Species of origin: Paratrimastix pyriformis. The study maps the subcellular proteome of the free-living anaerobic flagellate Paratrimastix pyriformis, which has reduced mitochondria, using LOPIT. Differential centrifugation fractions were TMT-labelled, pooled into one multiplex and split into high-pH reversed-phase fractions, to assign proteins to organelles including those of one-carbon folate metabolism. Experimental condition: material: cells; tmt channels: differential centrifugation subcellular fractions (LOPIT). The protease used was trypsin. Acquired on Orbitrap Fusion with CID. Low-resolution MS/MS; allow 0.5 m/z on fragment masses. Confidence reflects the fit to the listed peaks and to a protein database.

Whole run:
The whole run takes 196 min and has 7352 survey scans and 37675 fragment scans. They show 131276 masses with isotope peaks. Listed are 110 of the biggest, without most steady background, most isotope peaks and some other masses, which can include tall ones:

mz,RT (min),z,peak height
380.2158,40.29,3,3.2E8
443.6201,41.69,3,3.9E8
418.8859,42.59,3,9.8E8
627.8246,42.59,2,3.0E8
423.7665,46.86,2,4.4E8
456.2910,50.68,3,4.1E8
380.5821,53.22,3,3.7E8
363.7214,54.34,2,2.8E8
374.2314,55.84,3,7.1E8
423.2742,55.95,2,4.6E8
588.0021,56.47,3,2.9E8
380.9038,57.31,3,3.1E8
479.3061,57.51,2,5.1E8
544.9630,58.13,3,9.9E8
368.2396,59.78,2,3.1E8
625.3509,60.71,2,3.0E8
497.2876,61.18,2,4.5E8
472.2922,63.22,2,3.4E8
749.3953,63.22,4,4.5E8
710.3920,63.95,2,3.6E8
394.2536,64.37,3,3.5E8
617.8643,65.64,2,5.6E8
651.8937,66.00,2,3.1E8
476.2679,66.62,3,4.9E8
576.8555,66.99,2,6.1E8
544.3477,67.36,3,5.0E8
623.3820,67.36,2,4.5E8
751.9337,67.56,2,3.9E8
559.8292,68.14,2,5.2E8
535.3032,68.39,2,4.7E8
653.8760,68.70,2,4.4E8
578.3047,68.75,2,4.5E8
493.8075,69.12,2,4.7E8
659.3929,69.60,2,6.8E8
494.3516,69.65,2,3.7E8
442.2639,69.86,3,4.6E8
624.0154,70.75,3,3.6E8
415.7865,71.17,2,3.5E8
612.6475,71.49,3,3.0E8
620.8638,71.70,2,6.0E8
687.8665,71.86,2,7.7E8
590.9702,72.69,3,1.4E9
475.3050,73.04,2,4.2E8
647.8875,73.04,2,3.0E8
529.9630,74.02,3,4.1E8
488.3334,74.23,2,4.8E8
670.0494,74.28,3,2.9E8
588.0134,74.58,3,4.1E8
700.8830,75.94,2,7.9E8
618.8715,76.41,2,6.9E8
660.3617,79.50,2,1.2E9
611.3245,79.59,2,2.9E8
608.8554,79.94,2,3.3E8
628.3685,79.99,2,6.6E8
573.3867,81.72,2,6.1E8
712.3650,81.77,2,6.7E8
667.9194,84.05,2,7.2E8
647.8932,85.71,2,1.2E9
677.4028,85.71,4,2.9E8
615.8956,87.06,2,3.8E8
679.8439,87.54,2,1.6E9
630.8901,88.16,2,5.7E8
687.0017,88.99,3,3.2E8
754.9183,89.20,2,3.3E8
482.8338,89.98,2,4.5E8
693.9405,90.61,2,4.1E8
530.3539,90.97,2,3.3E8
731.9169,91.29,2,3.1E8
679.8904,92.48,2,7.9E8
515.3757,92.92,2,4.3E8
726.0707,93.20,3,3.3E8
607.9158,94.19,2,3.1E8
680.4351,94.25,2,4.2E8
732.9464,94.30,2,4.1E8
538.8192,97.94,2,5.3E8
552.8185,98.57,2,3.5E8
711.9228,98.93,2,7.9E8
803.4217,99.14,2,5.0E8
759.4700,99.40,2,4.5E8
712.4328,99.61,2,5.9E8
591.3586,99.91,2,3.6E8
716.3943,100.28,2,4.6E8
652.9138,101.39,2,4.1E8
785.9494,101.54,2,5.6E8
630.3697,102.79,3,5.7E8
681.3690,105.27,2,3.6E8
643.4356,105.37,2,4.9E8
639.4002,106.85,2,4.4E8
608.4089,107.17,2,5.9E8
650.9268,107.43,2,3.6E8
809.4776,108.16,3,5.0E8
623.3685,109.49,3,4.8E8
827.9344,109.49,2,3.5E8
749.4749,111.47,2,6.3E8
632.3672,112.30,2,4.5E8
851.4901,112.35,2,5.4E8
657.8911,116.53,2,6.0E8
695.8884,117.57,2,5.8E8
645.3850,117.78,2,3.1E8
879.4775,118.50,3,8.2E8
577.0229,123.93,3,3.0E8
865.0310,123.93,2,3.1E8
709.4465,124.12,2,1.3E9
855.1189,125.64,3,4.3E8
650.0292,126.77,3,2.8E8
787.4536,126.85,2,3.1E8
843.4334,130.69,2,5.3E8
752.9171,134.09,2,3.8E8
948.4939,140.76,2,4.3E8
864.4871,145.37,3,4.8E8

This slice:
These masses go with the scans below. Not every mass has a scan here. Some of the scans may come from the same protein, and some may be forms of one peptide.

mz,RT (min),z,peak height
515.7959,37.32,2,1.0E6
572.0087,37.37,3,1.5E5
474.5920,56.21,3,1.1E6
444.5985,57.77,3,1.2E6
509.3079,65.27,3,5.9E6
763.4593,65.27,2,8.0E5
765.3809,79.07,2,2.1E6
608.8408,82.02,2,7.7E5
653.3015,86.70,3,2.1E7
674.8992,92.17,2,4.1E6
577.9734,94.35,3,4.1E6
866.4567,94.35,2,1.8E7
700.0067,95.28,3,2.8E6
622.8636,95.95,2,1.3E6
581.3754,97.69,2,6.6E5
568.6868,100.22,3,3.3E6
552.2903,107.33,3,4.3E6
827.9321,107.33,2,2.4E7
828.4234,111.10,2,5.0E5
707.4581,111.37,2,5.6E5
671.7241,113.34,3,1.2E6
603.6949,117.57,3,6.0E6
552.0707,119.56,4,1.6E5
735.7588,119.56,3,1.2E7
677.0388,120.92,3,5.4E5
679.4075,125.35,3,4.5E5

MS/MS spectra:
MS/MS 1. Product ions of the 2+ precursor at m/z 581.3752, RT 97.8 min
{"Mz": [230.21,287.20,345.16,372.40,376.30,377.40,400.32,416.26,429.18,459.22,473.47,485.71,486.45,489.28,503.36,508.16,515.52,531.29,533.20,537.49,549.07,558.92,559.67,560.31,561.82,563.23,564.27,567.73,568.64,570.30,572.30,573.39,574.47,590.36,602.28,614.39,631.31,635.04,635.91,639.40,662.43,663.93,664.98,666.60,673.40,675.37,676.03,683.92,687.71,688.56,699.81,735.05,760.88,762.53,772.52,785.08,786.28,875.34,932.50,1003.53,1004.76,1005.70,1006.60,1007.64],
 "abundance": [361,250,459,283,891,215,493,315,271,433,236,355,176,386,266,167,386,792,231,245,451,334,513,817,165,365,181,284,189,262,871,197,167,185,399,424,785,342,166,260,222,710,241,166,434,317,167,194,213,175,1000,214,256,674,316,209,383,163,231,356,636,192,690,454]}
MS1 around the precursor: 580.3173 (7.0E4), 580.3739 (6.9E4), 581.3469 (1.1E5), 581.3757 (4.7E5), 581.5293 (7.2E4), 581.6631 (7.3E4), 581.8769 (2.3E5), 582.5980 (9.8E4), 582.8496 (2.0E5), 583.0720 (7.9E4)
Annotated peaks: b1 (287.20) | a2 (372.40) | y1 (376.30) | y1 iso1 (377.40) | b2 (400.32) | y2 (489.28) | a3 (503.36) | b3 (531.29) | y3 (560.31) | precursor-H2O^2+ (572.30) | b4 (602.28) | y4 (631.31) | b5 (673.40) | y5 (762.53) | b6 (786.28) | y6 (875.34)
Hits: {"[TMT6plex]-GLMAALK[TMT6plex]": "high, 99%"}

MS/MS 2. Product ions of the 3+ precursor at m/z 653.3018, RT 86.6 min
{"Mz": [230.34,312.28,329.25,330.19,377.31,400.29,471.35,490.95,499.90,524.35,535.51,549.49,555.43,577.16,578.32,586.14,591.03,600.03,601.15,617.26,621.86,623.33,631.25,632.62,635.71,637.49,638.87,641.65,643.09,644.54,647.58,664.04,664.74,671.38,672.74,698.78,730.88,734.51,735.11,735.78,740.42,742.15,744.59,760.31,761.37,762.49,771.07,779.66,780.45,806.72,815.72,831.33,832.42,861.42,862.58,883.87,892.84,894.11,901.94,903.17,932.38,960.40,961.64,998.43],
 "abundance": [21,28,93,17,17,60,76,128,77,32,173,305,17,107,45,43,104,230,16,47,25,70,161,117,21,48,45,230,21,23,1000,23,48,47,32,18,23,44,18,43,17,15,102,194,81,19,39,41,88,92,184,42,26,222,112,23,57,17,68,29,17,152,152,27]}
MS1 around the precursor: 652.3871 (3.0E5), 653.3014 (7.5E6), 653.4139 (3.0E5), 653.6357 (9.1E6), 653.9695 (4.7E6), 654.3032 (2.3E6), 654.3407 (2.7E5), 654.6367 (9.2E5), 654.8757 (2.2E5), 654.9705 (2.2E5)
Annotated peaks: y3 (329.25) | y4 (400.29) | y5 (471.35) | y9-H2O^2+ (490.95) | y9^2+ (499.90) | b2 (524.35) | b6^2+ (549.49) | b7-H2O^2+ (591.03) | b7^2+ (600.03) | y6 (631.25) | y11^2+ (644.54) | precursor-H2O^3+ (647.58) | b3 (671.38) | b9^2+ (744.59) | y7 (760.31) | y7 iso1 (761.37) | b11^2+ (815.72) | b4 (831.33) | b4 iso1 (832.42) | y8 (861.42) | y8 iso1 (862.58) | b5 (960.40) | y9 (998.43)
Hits: {"[TMT6plex]-FFFC[Carbamidomethyl]EHTEC[Carbamidomethyl]AAPGR": "high, 99%"}

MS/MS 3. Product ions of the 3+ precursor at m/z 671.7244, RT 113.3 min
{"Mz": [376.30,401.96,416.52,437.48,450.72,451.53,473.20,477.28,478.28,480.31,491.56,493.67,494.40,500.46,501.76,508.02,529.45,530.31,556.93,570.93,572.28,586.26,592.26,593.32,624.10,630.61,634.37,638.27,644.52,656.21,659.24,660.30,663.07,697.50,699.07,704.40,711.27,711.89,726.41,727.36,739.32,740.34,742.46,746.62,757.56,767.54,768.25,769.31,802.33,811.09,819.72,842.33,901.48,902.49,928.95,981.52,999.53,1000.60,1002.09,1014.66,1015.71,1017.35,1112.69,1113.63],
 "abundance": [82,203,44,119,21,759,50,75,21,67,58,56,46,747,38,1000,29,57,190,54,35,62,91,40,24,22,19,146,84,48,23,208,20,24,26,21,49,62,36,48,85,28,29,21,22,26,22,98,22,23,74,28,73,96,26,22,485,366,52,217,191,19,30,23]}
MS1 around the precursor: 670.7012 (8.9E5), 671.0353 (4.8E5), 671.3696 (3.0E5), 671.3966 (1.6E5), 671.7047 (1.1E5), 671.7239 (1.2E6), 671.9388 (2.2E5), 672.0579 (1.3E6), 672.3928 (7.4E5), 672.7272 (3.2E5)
Annotated peaks: y1 (376.30) | b6^2+ (401.96) | b7^2+ (451.53) | y2 (477.28) | y2 iso1 (478.28) | b2 (480.31) | y6^2+ (500.46) | b8^2+ (508.02) | y7^2+ (556.93) | y3 (592.26) | y3 iso1 (593.32) | b4 (634.37) | b10^2+ (638.27) | y4 (739.32) | y4 iso1 (740.34) | y12^2+ (767.54) | b12^2+ (769.31) | b7 (901.48) | y5 (902.49) | y6-H2O (981.52) | y6 (999.53) | y6 iso1 (1000.60) | b8 (1014.66) | y7 (1112.69) | y7 iso1 (1113.63)
Hits: {"[TMT6plex]-HIPGPAVLPYFDTK[TMT6plex]": "high, 99%"}

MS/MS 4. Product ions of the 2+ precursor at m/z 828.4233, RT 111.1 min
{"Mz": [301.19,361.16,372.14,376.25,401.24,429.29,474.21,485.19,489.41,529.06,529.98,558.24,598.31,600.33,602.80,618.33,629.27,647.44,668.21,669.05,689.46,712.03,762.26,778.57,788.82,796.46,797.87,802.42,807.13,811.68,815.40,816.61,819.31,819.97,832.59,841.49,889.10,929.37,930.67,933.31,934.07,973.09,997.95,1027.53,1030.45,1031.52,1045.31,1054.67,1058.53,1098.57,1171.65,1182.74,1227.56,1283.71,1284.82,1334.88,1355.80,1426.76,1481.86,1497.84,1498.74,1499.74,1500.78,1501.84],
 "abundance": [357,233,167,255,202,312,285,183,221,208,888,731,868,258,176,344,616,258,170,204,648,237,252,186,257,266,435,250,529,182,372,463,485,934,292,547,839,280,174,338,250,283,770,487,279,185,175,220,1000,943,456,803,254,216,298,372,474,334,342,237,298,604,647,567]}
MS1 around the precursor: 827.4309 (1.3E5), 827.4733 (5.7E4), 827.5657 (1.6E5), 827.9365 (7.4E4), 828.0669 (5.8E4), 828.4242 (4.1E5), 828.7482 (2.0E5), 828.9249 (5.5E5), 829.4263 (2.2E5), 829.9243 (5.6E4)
Annotated peaks: b1 (301.19) | a2 (401.24) | b2 (429.29) | y3 (485.19) | b3 (558.24) | y4 (598.31) | b4 (629.27) | b5 (815.40) | precursor-H2O^2+ (819.31) | y6 (841.49) | b6 (929.37) | y7 (1027.53) | b7 (1058.53) | y8 (1098.57) | b8 (1171.65) | y9 (1227.56) | y10 (1355.80) | b10 (1481.86)
Hits: {"[TMT6plex]-AQEAWNQ[Deamidated]LYFR": "fairly high, 95%"}

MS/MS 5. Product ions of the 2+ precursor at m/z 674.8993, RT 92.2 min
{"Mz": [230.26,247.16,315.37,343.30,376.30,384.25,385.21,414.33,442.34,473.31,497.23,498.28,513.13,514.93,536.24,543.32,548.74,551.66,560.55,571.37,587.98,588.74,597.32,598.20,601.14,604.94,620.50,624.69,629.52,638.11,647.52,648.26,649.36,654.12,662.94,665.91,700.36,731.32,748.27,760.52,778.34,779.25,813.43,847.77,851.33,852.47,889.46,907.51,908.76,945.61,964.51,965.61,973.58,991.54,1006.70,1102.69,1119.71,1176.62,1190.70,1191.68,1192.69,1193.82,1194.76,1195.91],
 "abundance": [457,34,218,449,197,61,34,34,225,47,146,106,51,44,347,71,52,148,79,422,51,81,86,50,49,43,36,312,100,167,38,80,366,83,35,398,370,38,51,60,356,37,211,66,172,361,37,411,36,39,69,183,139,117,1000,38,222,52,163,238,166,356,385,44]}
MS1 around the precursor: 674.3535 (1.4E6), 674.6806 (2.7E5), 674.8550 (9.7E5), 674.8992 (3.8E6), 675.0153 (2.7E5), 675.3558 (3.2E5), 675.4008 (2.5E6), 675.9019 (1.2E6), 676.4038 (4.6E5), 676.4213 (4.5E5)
Annotated peaks: a1 (315.37) | b1 (343.30) | y1 (376.30) | a2 (414.33) | b2 (442.34) | y2 (536.24) | a3 (543.32) | b3 (571.37) | y3 (649.36) | precursor-H2O^2+ (665.91) | b4 (700.36) | y4-H2O (760.52) | y4 (778.34) | y4 iso1 (779.25) | b5 (813.43) | y5-H2O (889.46) | y5 (907.51) | a6 (945.61) | b6 (973.58) | y6 (1006.70)
Hits: {"[TMT6plex]-IVEELC[Carbamidomethyl]K[TMT6plex]": "high, 99%"}

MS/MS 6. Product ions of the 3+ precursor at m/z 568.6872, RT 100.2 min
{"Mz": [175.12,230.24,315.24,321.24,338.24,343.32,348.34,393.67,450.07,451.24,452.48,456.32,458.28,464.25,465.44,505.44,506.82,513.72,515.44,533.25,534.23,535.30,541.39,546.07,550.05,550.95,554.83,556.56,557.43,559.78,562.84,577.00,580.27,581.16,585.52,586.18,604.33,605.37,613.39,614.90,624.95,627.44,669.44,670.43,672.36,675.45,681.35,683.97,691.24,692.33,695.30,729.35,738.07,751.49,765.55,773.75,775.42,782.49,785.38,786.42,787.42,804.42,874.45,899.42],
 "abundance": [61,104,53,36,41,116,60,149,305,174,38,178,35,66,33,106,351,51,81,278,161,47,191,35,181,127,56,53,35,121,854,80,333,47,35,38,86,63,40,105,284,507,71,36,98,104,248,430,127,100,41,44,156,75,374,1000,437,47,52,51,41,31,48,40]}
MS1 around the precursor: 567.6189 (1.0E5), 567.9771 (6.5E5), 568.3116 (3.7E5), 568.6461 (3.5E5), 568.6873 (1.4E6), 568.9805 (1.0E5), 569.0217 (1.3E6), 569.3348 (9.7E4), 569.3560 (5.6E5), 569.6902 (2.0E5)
Annotated peaks: y1 (175.12) | a1 (315.24) | y2 (338.24) | b1 (343.32) | y5^2+ (348.34) | b2 (456.32) | b5^2+ (505.44) | y4 (580.27) | y4 iso1 (581.16) | y8^2+ (624.95) | b7^2+ (627.44) | y9-H2O^2+ (672.36) | y9^2+ (681.35) | b8^2+ (683.97) | y5 (695.30) | b9^2+ (765.55)
Hits: {"[TMT6plex]-LLPVK[TMT6plex]DELYR": "high, 99%"}

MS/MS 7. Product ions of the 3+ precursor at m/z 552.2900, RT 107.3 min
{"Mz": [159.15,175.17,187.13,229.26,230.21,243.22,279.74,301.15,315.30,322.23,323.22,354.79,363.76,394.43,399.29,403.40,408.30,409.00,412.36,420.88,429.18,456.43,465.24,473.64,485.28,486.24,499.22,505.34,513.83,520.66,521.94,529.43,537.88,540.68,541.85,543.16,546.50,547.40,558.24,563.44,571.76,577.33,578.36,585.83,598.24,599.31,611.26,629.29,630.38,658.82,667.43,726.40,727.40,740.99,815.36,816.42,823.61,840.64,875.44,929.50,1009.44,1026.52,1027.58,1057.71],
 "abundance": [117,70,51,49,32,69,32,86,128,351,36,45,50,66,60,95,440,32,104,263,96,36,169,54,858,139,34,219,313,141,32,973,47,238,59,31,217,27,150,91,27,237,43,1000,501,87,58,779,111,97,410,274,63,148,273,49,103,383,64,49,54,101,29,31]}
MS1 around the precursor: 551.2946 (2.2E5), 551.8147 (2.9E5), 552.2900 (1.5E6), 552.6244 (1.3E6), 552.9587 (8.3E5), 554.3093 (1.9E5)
Compared with scan 4, the neutral mass is about 0.98 Da lighter. Recurring here: scan 4's b1, b2, b3, b4, b5, b6, y3 and y4.
Annotated peaks: immonium W (159.15) | y1 (175.17) | y3^2+ (243.22) | b1 (301.15) | b4^2+ (315.30) | y2 (322.23) | y5^2+ (363.76) | b5-H2O^2+ (399.29) | b5^2+ (408.30) | y6^2+ (420.88) | b2 (429.18) | b6^2+ (465.24) | y3 (485.28) | y3 iso1 (486.24) | y7^2+ (513.83) | b7^2+ (529.43) | precursor-H2O^3+ (546.50) | b3 (558.24) | b8^2+ (585.83) | y4 (598.24) | y4 iso1 (599.31) | b4-H2O (611.26) | b4 (629.29) | b4 iso1 (630.38) | b9-H2O^2+ or b9-NH3^2+ (658.82) | b9^2+ (667.43) | y5 (726.40) | y5 iso1 (727.40) | b10^2+ (740.99) | b5 (815.36) | b5 iso1 (816.42) | b6 (929.50) | y7-NH3 (1009.44) | y7 (1026.52) | y7 iso1 (1027.58)
Hits: {"[TMT6plex]-AQEAWNQLYFR": "high, 99%"}

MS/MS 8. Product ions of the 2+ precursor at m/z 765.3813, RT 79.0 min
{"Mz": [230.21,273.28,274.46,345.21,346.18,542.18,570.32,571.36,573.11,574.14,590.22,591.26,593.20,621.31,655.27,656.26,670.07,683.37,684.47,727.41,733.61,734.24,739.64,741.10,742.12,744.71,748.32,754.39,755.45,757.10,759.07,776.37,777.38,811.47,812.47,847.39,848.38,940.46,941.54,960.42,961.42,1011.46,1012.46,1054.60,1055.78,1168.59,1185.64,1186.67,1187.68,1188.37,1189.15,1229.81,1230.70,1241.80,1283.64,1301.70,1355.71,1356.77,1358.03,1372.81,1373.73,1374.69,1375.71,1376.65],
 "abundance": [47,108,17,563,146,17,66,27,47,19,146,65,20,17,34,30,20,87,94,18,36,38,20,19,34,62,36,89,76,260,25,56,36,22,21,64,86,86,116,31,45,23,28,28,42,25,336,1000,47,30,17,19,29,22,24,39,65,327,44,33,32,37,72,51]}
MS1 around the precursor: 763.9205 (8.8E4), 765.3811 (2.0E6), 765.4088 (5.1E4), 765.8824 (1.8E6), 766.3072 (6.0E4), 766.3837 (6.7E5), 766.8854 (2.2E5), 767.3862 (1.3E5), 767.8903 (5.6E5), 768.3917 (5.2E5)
Annotated peaks: y2-NH3 (273.28) | b1 (345.21) | b3 (570.32) | b3 iso1 (571.36) | y4 (590.22) | y4 iso1 (591.26) | b4 (683.37) | b5 (754.39) | precursor-NH3^2+ (757.10) | y6 (776.37) | y6 iso1 (777.38) | b6 (811.47) | y7 (847.39) | b7 (940.46) | y8 (960.42) | b8 (1054.60) | y10-NH3 (1168.59) | y10 (1185.64) | b10 (1355.71)
Hits: {"[TMT6plex]-DPQLAGENWDR": "high, 99%"}

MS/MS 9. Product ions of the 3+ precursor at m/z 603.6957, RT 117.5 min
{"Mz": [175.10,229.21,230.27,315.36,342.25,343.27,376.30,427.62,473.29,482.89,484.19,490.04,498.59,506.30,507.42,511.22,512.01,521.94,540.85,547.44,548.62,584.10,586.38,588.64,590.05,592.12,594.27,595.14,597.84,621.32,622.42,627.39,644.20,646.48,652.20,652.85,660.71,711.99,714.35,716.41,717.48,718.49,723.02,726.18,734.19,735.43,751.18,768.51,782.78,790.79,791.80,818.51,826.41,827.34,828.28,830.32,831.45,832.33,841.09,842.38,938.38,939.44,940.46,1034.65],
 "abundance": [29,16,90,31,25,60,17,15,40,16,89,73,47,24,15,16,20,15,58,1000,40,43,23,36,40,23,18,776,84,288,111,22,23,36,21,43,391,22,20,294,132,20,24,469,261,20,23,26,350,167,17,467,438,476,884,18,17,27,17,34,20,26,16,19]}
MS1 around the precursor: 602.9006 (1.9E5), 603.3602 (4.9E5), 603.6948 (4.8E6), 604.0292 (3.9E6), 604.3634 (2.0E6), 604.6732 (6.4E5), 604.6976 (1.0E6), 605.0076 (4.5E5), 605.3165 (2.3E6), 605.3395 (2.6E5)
Annotated peaks: y1 (175.10) | a1 (315.36) | y3-NH3 (342.25) | b1 (343.27) | y4-NH3 (473.29) | b2 (506.30) | b5^2+ (547.44) | y8^2+ (595.14) | precursor-H2O^3+ (597.84) | b3 (621.32) | b3 iso1 (622.42) | b7^2+ (660.71) | y6 (716.41) | y6 iso1 (717.48) | b8^2+ (726.18) | y10^2+ (734.19) | b9^2+ (782.78)
Hits: {"[TMT6plex]-LYDK[TMT6plex]DLLMLAR": "high, 99%"}

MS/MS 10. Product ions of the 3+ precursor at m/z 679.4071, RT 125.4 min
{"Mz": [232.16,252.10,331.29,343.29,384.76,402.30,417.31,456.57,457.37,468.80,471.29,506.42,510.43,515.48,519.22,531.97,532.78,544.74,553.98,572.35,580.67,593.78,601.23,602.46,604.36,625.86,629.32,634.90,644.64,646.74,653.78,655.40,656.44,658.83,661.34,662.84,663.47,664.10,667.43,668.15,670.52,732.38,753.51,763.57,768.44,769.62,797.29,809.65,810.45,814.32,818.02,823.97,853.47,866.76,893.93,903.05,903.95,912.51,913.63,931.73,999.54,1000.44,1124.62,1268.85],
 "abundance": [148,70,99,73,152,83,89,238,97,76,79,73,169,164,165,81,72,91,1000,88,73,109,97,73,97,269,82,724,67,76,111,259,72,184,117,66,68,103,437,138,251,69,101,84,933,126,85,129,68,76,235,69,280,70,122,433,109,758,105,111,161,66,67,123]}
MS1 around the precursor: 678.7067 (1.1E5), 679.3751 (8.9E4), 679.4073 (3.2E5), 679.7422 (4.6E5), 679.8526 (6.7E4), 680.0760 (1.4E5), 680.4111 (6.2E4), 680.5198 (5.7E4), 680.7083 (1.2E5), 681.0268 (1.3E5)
Annotated peaks: y2 (232.16) | y3 (331.29) | b6^2+ (384.76) | y4 (402.30) | b8^2+ (468.80) | b9-H2O^2+ (510.43) | b9^2+ (519.22) | b10-H2O^2+ (553.98) | y13-H2O^2+ (625.86) | y13^2+ (634.90) | b12^2+ (646.74) | b5 (655.40) | b5 iso1 (656.44) | b6 (768.44) | b6 iso1 (769.62) | b15^2+ (818.02) | b16^2+ (853.47) | b17^2+ (903.05) | y9 (912.51) | y9 iso1 (913.63) | b18^2+ (931.73) | y10 (999.54) | y10 iso1 (1000.44) | b10 (1124.62)
Hits: {"[TMT6plex]-AVLAALPATSPATQLAVGR": "fairly high, 90%"}

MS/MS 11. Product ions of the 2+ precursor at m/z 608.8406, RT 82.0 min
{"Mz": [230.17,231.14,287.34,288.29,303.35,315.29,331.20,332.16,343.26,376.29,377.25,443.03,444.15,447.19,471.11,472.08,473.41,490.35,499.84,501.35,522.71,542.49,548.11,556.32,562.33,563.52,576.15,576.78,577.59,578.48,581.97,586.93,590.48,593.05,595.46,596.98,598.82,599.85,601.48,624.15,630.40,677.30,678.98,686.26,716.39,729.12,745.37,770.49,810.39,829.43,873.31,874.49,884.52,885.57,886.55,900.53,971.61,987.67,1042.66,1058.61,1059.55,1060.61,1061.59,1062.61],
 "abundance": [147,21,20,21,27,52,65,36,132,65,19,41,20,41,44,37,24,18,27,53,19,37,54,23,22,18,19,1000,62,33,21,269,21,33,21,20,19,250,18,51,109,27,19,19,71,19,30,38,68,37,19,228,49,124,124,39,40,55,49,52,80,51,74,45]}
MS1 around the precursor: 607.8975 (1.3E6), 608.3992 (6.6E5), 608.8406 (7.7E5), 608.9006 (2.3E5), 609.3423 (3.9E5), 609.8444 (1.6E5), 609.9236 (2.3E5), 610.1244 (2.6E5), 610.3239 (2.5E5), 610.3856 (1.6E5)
Annotated peaks: a1 (315.29) | b1 (343.26) | y5 (501.35) | precursor-H2O^2+ (599.85) | y6 (630.40) | b4 (716.39) | y7 (745.37) | b5 (829.43) | y8 (874.49) | b6 (900.53) | b7 (971.61) | b8 (1042.66)
Hits: {"[TMT6plex]-LEDELAAAR": "high, 99%"}

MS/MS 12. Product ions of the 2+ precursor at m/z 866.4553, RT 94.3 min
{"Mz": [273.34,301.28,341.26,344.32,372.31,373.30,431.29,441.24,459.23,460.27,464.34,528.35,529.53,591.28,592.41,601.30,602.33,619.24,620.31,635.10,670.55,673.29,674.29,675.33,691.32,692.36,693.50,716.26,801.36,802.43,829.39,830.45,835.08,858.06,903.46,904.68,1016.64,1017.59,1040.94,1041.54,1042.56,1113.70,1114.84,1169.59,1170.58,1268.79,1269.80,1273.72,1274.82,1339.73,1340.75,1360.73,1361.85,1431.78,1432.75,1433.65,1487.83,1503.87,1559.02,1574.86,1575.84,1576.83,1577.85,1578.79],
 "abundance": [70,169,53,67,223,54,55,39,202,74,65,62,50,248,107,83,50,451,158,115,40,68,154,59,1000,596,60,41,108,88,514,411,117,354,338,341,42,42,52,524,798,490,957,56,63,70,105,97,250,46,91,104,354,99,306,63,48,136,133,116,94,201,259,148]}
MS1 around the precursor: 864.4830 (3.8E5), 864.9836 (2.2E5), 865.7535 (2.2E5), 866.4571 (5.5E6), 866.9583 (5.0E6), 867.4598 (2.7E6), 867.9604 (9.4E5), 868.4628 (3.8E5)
Annotated peaks: a1 (273.34) | b1 (301.28) | a2 (344.32) | b2 (372.31) | b2 iso1 (373.30) | a3 (431.29) | b3-H2O (441.24) | b3 (459.23) | b3 iso1 (460.27) | y4 (464.34) | a4 (591.28) | b4-H2O (601.30) | b4 (619.24) | b4 iso1 (620.31) | y6-H2O (673.29) | y6-NH3 (674.29) | y6-NH3 iso1 (675.33) | y6 (691.32) | b5 (716.26) | a6 (801.36) | b6 (829.39) | y8 (903.46) | y9 (1016.64) | b8 (1041.54) | y10 (1113.70) | b9 (1169.59) | b10 (1268.79) | y11 (1273.72) | b11 (1339.73) | y12 (1360.73) | y13 (1431.78)
Hits: {"[TMT6plex]-AASC[Carbamidomethyl]PLPDQVAFAR": "high, 99%"}

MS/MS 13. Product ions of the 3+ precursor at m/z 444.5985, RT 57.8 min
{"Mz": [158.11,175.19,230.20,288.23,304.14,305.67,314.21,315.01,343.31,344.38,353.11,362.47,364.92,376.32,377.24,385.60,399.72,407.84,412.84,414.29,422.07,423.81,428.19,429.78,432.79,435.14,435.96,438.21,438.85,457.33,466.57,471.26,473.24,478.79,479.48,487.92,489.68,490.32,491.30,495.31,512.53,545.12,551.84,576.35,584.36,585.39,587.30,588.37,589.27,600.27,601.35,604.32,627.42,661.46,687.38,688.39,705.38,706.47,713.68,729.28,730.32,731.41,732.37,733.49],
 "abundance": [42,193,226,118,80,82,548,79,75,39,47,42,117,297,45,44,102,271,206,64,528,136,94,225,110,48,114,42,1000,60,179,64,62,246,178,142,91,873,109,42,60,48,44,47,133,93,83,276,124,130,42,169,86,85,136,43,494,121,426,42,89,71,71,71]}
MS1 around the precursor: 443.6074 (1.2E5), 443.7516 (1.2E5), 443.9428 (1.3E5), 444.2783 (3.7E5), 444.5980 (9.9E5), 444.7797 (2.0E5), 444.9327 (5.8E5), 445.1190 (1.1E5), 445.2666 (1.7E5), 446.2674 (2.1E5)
Annotated peaks: y3^2+ (314.21) | b1 (343.31) | y4^2+ (364.92) | y1 (376.32) | y1 iso1 (377.24) | b6-H2O^2+ (412.84) | b6^2+ (422.07) | y5^2+ (438.21) | b3 (457.33) | y2-NH3 (473.24) | b7^2+ (478.79) | y2 (490.32) | y2 iso1 (491.30) | y7^2+ (495.31) | b4 (604.32) | y3 (627.42) | b5 (705.38) | b5 iso1 (706.47)
Hits: {"[TMT6plex]-IGGFTHNK[TMT6plex]": "fairly high, 95%"}

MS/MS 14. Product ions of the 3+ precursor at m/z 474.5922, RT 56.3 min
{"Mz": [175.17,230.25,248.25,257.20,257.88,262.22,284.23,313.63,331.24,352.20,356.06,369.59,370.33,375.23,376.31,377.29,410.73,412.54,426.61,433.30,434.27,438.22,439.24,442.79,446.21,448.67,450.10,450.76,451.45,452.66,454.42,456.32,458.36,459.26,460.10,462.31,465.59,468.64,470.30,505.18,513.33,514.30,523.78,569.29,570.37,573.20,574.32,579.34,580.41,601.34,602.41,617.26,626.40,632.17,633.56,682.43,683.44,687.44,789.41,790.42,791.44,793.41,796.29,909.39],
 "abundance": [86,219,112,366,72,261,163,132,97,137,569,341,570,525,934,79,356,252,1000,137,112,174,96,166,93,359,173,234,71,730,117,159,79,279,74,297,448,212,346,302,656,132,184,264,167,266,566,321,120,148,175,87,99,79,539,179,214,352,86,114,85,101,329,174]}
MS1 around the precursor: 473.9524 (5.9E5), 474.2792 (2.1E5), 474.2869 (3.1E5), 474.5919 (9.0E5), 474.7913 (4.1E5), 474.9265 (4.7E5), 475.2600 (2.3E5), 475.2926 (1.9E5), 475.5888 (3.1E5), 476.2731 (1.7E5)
Annotated peaks: y2^2+ (257.20) | y1 (376.31) | y1 iso1 (377.29) | y5^2+ (459.26) | precursor-H2O^3+ (468.64) | b2 (505.18) | y2 (513.33) | y2 iso1 (514.30) | b6^2+ (523.78) | y3 (626.40) | y4 (789.41) | b4 (796.29) | b5 (909.39)
Hits: {"[TMT6plex]-C[Carbamidomethyl]DQYLHK[TMT6plex]": "fairly high, 95%"}

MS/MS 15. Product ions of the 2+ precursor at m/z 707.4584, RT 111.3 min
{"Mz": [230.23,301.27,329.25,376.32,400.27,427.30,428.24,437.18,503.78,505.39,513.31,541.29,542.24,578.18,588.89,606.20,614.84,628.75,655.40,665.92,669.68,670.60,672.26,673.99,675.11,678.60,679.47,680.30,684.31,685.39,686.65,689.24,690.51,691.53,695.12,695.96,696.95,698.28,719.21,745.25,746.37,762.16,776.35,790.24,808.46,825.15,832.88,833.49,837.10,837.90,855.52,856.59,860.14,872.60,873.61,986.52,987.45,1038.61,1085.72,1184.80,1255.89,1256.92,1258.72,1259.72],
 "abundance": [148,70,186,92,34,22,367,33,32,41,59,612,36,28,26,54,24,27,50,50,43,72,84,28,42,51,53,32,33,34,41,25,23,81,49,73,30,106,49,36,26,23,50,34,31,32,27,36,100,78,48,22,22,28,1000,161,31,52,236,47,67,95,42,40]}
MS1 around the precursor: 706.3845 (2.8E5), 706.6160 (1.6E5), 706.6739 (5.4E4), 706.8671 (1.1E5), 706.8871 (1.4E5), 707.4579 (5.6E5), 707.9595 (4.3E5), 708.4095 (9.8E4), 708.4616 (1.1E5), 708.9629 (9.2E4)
Annotated peaks: a1 (301.27) | b1 (329.25) | y1 (376.32) | a2 (400.27) | b2 (428.24) | y2 (505.39) | a3 (513.31) | b3 (541.29) | b3 iso1 (542.24) | precursor-H2O^2+ (698.28) | y5 (776.35) | b6 (808.46) | y6-H2O (855.52) | y6 (873.61) | y7 (986.52) | y7 iso1 (987.45) | b8 (1038.61) | y8 (1085.72)
Hits: {"[TMT6plex]-VVLPGLTEK[TMT6plex]": "high, 99%"}

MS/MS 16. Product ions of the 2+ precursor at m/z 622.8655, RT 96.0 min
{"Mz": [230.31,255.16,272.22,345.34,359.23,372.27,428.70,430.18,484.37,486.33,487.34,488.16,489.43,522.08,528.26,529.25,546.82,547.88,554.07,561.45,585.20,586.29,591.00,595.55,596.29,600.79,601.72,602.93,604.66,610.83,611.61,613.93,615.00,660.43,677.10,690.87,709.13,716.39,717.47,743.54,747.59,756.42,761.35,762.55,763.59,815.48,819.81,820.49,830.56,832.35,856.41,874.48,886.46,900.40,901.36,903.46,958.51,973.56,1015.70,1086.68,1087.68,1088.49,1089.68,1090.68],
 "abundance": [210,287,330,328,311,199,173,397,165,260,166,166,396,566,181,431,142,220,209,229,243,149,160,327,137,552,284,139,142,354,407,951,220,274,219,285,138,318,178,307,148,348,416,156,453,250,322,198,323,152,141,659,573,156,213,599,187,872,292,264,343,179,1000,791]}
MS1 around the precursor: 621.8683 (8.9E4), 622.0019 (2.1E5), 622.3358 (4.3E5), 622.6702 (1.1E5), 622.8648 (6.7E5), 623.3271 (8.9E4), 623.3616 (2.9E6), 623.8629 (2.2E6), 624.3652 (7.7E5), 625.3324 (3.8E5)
Annotated peaks: y2-NH3 (255.16) | y2 (272.22) | b1 (359.23) | b2 (430.18) | y4 (484.37) | b3 (529.25) | precursor-H2O^2+ (613.93) | b4 (660.43) | y6 (716.39) | y6 iso1 (717.47) | b5 (761.35) | b5 iso1 (762.55) | y7 (815.48) | b6-H2O (856.41) | b6 (874.48) | y8 (886.46) | b7 (973.56)
Hits: {"[TMT6plex]-EAVMTLVPR": "high, 99%"}

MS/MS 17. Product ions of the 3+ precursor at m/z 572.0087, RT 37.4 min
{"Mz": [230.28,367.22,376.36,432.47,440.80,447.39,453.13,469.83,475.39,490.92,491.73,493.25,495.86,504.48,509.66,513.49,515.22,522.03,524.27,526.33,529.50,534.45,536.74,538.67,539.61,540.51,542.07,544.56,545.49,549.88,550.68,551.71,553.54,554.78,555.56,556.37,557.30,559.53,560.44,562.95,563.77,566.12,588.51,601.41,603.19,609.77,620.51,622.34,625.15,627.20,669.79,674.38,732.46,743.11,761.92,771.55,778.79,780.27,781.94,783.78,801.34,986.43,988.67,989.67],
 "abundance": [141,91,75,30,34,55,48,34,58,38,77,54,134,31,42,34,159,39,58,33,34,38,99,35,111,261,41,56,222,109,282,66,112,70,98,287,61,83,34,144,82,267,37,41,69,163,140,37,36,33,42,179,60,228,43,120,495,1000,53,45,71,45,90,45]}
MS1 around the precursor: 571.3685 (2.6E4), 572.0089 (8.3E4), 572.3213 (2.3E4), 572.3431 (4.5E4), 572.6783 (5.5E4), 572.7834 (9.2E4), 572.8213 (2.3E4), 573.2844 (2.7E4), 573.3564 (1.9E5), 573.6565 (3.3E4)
Annotated peaks: b1 (367.22) | y1 (376.36) | y2 (475.39) | y5^2+ (545.49) | b5^2+ (556.37) | precursor-H2O^3+ (566.12) | y6^2+ (609.77) | b6^2+ (620.51) | y7^2+ (674.38) | y4 (732.46)
Hits: {"[TMT6plex]-HEEK[TMT6plex]EQVK[TMT6plex]": "high, 99%"}

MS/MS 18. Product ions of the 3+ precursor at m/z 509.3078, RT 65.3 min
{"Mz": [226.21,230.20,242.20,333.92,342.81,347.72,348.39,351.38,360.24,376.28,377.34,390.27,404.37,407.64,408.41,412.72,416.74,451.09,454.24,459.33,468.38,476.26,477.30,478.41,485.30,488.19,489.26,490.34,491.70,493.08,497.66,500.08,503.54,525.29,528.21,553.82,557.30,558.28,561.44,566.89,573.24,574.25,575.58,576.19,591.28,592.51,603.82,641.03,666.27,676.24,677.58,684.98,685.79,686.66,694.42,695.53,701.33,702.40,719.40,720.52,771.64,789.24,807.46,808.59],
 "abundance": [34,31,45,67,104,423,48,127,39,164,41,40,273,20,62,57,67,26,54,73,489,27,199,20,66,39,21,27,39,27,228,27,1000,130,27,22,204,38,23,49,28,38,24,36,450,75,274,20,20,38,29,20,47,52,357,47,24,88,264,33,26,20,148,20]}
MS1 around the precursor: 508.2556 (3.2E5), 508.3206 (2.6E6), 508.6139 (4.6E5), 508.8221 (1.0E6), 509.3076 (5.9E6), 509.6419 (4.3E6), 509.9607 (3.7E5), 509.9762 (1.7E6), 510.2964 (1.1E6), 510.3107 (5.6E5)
Annotated peaks: b4^2+ (347.72) | y4-H2O^2+ (351.38) | y4^2+ (360.24) | y1 (376.28) | y1 iso1 (377.34) | b5^2+ (404.37) | y5^2+ (416.74) | b6^2+ (468.38) | y2 (477.30) | y2 iso1 (478.41) | y6^2+ (485.30) | precursor-H2O^3+ (503.54) | b7^2+ (525.29) | b3 (557.30) | b3 iso1 (558.28) | y3 (591.28) | b4 (694.42) | b4 iso1 (695.53) | y4-NH3 (702.40) | y4 (719.40) | y4 iso1 (720.52) | b5 (807.46) | b5 iso1 (808.59)
Hits: {"[TMT6plex]-LVDHLQNTK[TMT6plex]": "high, 99%"}

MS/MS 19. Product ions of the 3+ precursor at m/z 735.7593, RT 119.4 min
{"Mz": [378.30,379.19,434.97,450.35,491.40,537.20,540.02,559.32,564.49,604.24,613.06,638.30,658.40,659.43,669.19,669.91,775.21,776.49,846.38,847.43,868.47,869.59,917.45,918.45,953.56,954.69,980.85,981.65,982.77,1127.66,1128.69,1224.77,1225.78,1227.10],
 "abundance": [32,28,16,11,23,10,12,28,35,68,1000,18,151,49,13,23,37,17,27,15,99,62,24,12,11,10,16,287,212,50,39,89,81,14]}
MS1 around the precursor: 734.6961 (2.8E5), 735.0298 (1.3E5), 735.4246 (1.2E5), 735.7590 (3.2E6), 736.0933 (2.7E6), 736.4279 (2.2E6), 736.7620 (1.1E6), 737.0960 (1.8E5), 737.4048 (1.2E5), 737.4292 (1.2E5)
Annotated peaks: b5^2+ (378.30) | b7^2+ (491.40) | b3 (559.32) | y10^2+ (564.49) | y11^2+ (613.06) | y5 (638.30) | b4 (658.40) | b4 iso1 (659.43) | y7 (846.38) | y7 iso1 (847.43) | b6 (868.47) | b6 iso1 (869.59) | y8 (917.45) | y8 iso1 (918.45) | b7 (981.65) | b7 iso1 (982.77) | y10 (1127.66) | y10 iso1 (1128.69) | y11 (1224.77) | y11 iso1 (1225.78)
Hits: {"[TMT6plex]-ESIVPLLPPIAAHTYAQR": "high, 99%"}

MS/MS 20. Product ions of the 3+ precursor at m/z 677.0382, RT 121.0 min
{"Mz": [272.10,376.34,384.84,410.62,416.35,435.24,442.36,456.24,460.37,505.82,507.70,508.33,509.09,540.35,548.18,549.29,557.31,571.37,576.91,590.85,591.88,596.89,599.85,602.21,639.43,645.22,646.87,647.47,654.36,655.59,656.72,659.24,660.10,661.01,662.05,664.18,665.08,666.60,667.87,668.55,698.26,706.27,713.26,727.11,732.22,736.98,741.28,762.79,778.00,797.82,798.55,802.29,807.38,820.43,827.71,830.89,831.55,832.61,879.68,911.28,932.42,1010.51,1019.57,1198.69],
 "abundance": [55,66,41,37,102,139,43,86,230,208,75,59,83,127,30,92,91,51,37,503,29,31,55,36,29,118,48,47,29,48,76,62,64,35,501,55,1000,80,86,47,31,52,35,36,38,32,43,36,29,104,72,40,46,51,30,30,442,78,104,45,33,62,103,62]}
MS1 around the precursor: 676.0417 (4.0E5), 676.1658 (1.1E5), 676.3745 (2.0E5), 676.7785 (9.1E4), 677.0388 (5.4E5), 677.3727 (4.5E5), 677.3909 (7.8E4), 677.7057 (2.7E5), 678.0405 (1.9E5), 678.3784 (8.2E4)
Annotated peaks: y2 (272.10) | y7^2+ (416.35) | y3 (435.24) | b2 (442.36) | b6^2+ (456.24) | b7^2+ (505.82) | b8-H2O^2+ or b3-NH3 (540.35) | b8^2+ (549.29) | b3 (557.31) | b9-H2O^2+ (590.85) | b9^2+ (599.85) | y5 (647.47) | b4 (654.36) | y13^2+ (736.98) | b13^2+ (797.82) | y7 (831.55) | y7 iso1 (832.61) | b14^2+ (879.68) | y8 (932.42) | b7 (1010.51) | y9 (1019.57) | b9 (1198.69)
Hits: {"[TMT6plex]-IVDPPC[Carbamidomethyl]VSTPSVLYPR": "high, 99%"}

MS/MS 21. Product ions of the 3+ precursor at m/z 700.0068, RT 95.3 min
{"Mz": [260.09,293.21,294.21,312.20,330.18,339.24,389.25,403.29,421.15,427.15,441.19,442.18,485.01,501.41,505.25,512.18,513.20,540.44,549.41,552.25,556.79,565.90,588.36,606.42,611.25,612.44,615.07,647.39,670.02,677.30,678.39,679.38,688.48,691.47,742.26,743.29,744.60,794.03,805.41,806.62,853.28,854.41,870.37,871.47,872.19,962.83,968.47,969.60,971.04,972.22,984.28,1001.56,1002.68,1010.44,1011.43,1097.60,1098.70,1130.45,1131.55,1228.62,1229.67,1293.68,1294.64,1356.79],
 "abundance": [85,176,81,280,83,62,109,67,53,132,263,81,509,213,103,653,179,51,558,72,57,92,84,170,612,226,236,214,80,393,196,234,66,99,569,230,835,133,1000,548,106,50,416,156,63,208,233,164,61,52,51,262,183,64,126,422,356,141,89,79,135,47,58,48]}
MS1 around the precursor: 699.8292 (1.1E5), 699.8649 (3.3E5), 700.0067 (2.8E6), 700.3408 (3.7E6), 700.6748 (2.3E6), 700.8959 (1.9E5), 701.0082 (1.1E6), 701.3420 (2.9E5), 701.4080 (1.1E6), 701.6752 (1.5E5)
Annotated peaks: y2 (312.20) | b4^2+ (339.24) | b5^2+ (403.29) | y3 (441.19) | y3 iso1 (442.18) | b6^2+ (485.01) | y8^2+ (501.41) | b2 (505.25) | y4 (512.18) | y4 iso1 (513.20) | b7-H2O^2+ (540.44) | b7^2+ (549.41) | y9-H2O^2+ (556.79) | y9^2+ (565.90) | b3-H2O (588.36) | b3 (606.42) | y5 (611.25) | y5 iso1 (612.44) | b8^2+ (615.07) | y10^2+ (647.39) | b9-H2O^2+ (670.02) | b4 (677.30) | b4 iso1 (678.39) | y6 (742.26) | y6 iso1 (743.29) | b10^2+ (744.60) | b11^2+ (794.03) | b5 (805.41) | y7 (870.37) | y7 iso1 (871.47) | b14^2+ (962.83) | b6 (968.47) | b6 iso1 (969.60) | y8 (1001.56) | y8 iso1 (1002.68) | b7 (1097.60) | b7 iso1 (1098.70) | y9 (1130.45) | y9 iso1 (1131.55) | b8 (1228.62) | y10 (1293.68) | b9 (1356.79)
Hits: {"[TMT6plex]-FQTAQYEMQMVAEHR": "high, 99%"}

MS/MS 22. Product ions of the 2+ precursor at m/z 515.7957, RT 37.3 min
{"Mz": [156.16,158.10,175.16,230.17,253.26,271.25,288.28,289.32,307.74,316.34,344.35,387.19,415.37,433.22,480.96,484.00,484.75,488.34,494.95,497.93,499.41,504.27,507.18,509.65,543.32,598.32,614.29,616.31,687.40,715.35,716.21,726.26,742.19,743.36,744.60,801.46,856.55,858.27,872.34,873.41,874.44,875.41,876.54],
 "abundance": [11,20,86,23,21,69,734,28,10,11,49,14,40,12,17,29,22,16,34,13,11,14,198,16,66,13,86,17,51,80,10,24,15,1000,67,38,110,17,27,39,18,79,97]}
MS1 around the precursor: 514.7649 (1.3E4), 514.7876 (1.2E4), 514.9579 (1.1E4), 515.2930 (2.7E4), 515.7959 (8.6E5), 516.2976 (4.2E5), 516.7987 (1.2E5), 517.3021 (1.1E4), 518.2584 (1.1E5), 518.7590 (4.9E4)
Annotated peaks: y1-NH3 (158.10) | y1 (175.16) | y2-NH3 (271.25) | y2 (288.28) | b2 (415.37) | b3 (543.32) | b4 (614.29) | y6 (687.40) | a5 (715.35) | b5 (743.36) | b6 (856.55)
Hits: {"[TMT6plex]-NAQAEIR": "high, 99%"}

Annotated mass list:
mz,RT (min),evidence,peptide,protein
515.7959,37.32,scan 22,[TMT6plex]-NAQAEIR,Nucleolar protein 9 (A0ABQ8URE1)
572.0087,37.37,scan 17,[TMT6plex]-HEEK[TMT6plex]EQVK[TMT6plex],KRR1 small subunit processome component (A0ABQ8UPA3)
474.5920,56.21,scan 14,[TMT6plex]-C[Carbamidomethyl]DQYLHK[TMT6plex],Nucleolar protein 9 (A0ABQ8URE1)
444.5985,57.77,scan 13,[TMT6plex]-IGGFTHNK[TMT6plex],KRR1 small subunit processome component (A0ABQ8UPA3)
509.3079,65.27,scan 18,[TMT6plex]-LVDHLQNTK[TMT6plex],ATP-dependent rRNA helicase RRP3 (A0ABQ8URX5)
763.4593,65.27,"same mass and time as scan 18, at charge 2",[TMT6plex]-LVDHLQNTK[TMT6plex],ATP-dependent rRNA helicase RRP3 (A0ABQ8URX5)
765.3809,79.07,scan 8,[TMT6plex]-DPQLAGENWDR,KRR1 small subunit processome component (A0ABQ8UPA3)
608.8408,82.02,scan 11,[TMT6plex]-LEDELAAAR,ATP-dependent rRNA helicase RRP3 (A0ABQ8URX5)
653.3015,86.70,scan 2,[TMT6plex]-FFFC[Carbamidomethyl]EHTEC[Carbamidomethyl]AAPGR,Nudix hydrolase domain-containing protein (A0ABQ8UFN4)
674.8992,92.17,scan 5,[TMT6plex]-IVEELC[Carbamidomethyl]K[TMT6plex],Nucleolar protein 9 (A0ABQ8URE1)
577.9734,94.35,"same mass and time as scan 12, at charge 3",[TMT6plex]-AASC[Carbamidomethyl]PLPDQVAFAR,Nudix hydrolase domain-containing protein (A0ABQ8UFN4)
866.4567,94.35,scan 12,[TMT6plex]-AASC[Carbamidomethyl]PLPDQVAFAR,Nudix hydrolase domain-containing protein (A0ABQ8UFN4)
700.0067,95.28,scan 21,[TMT6plex]-FQTAQYEMQMVAEHR,Uncharacterized protein (A0ABQ8UMQ0)
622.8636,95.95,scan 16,[TMT6plex]-EAVMTLVPR,ATP-dependent rRNA helicase RRP3 (A0ABQ8URX5)
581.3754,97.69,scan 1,[TMT6plex]-GLMAALK[TMT6plex],Nucleolar protein 9 (A0ABQ8URE1)
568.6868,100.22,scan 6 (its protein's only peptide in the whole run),[TMT6plex]-LLPVK[TMT6plex]DELYR,Uncharacterized protein (A0ABQ8UFH6) (rests on one peptide)
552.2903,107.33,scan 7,[TMT6plex]-AQEAWNQLYFR,Nudix hydrolase domain-containing protein (A0ABQ8UFN4)
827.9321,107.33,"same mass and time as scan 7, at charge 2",[TMT6plex]-AQEAWNQLYFR,Nudix hydrolase domain-containing protein (A0ABQ8UFN4)
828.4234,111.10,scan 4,[TMT6plex]-AQEAWNQ[Deamidated]LYFR,Nudix hydrolase domain-containing protein (A0ABQ8UFN4)
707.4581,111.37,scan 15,[TMT6plex]-VVLPGLTEK[TMT6plex],ATP-dependent rRNA helicase RRP3 (A0ABQ8URX5)
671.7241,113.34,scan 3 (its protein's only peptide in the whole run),[TMT6plex]-HIPGPAVLPYFDTK[TMT6plex],Carbon-nitrogen hydrolase (A0ABQ8US51) (rests on one peptide)
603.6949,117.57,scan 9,[TMT6plex]-LYDK[TMT6plex]DLLMLAR,Uncharacterized protein (A0ABQ8UMQ0)
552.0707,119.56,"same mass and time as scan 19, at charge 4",[TMT6plex]-ESIVPLLPPIAAHTYAQR,Nudix hydrolase domain-containing protein (A0ABQ8UFN4)
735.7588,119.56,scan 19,[TMT6plex]-ESIVPLLPPIAAHTYAQR,Nudix hydrolase domain-containing protein (A0ABQ8UFN4)
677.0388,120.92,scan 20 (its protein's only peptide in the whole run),[TMT6plex]-IVDPPC[Carbamidomethyl]VSTPSVLYPR,Uncharacterized protein (A0ABQ8UVR7) (rests on one peptide)
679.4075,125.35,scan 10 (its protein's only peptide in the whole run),[TMT6plex]-AVLAALPATSPATQLAVGR,SYO1-like TPR repeats domain-containing protein (A0ABQ8UGY9) (rests on one peptide)

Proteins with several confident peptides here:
- Scans 1, 5, 14 and 22: 4 peptides of Nucleolar protein 9 (PAPYR_1844, A0ABQ8URE1). These scans cover residues 483-489, 638-644, 666-672 and 679-685 of its 841 residues.
- Scans 2, 4, 7, 12 and 19: 4 peptides of Nudix hydrolase domain-containing protein (PAPYR_6204, A0ABQ8UFN4). These scans cover residues 169-193, 200-217 and 272-285 of its 369 residues.
- Scans 8, 13 and 17: 3 peptides of KRR1 small subunit processome component (PAPYR_3684, A0ABQ8UPA3). These scans cover residues 146-153, 230-240 and 324-331 of its 406 residues.
- Scans 9 and 21: 2 peptides of Uncharacterized protein (PAPYR_3497, A0ABQ8UMQ0). These scans cover residues 282-292 and 431-445 of its 626 residues.
- Scans 11, 15, 16 and 18: 4 peptides of ATP-dependent rRNA helicase RRP3 (PAPYR_2533, A0ABQ8URX5). These scans cover residues 158-166, 469-477, 1091-1099 and 2479-2487 of its 2872 residues.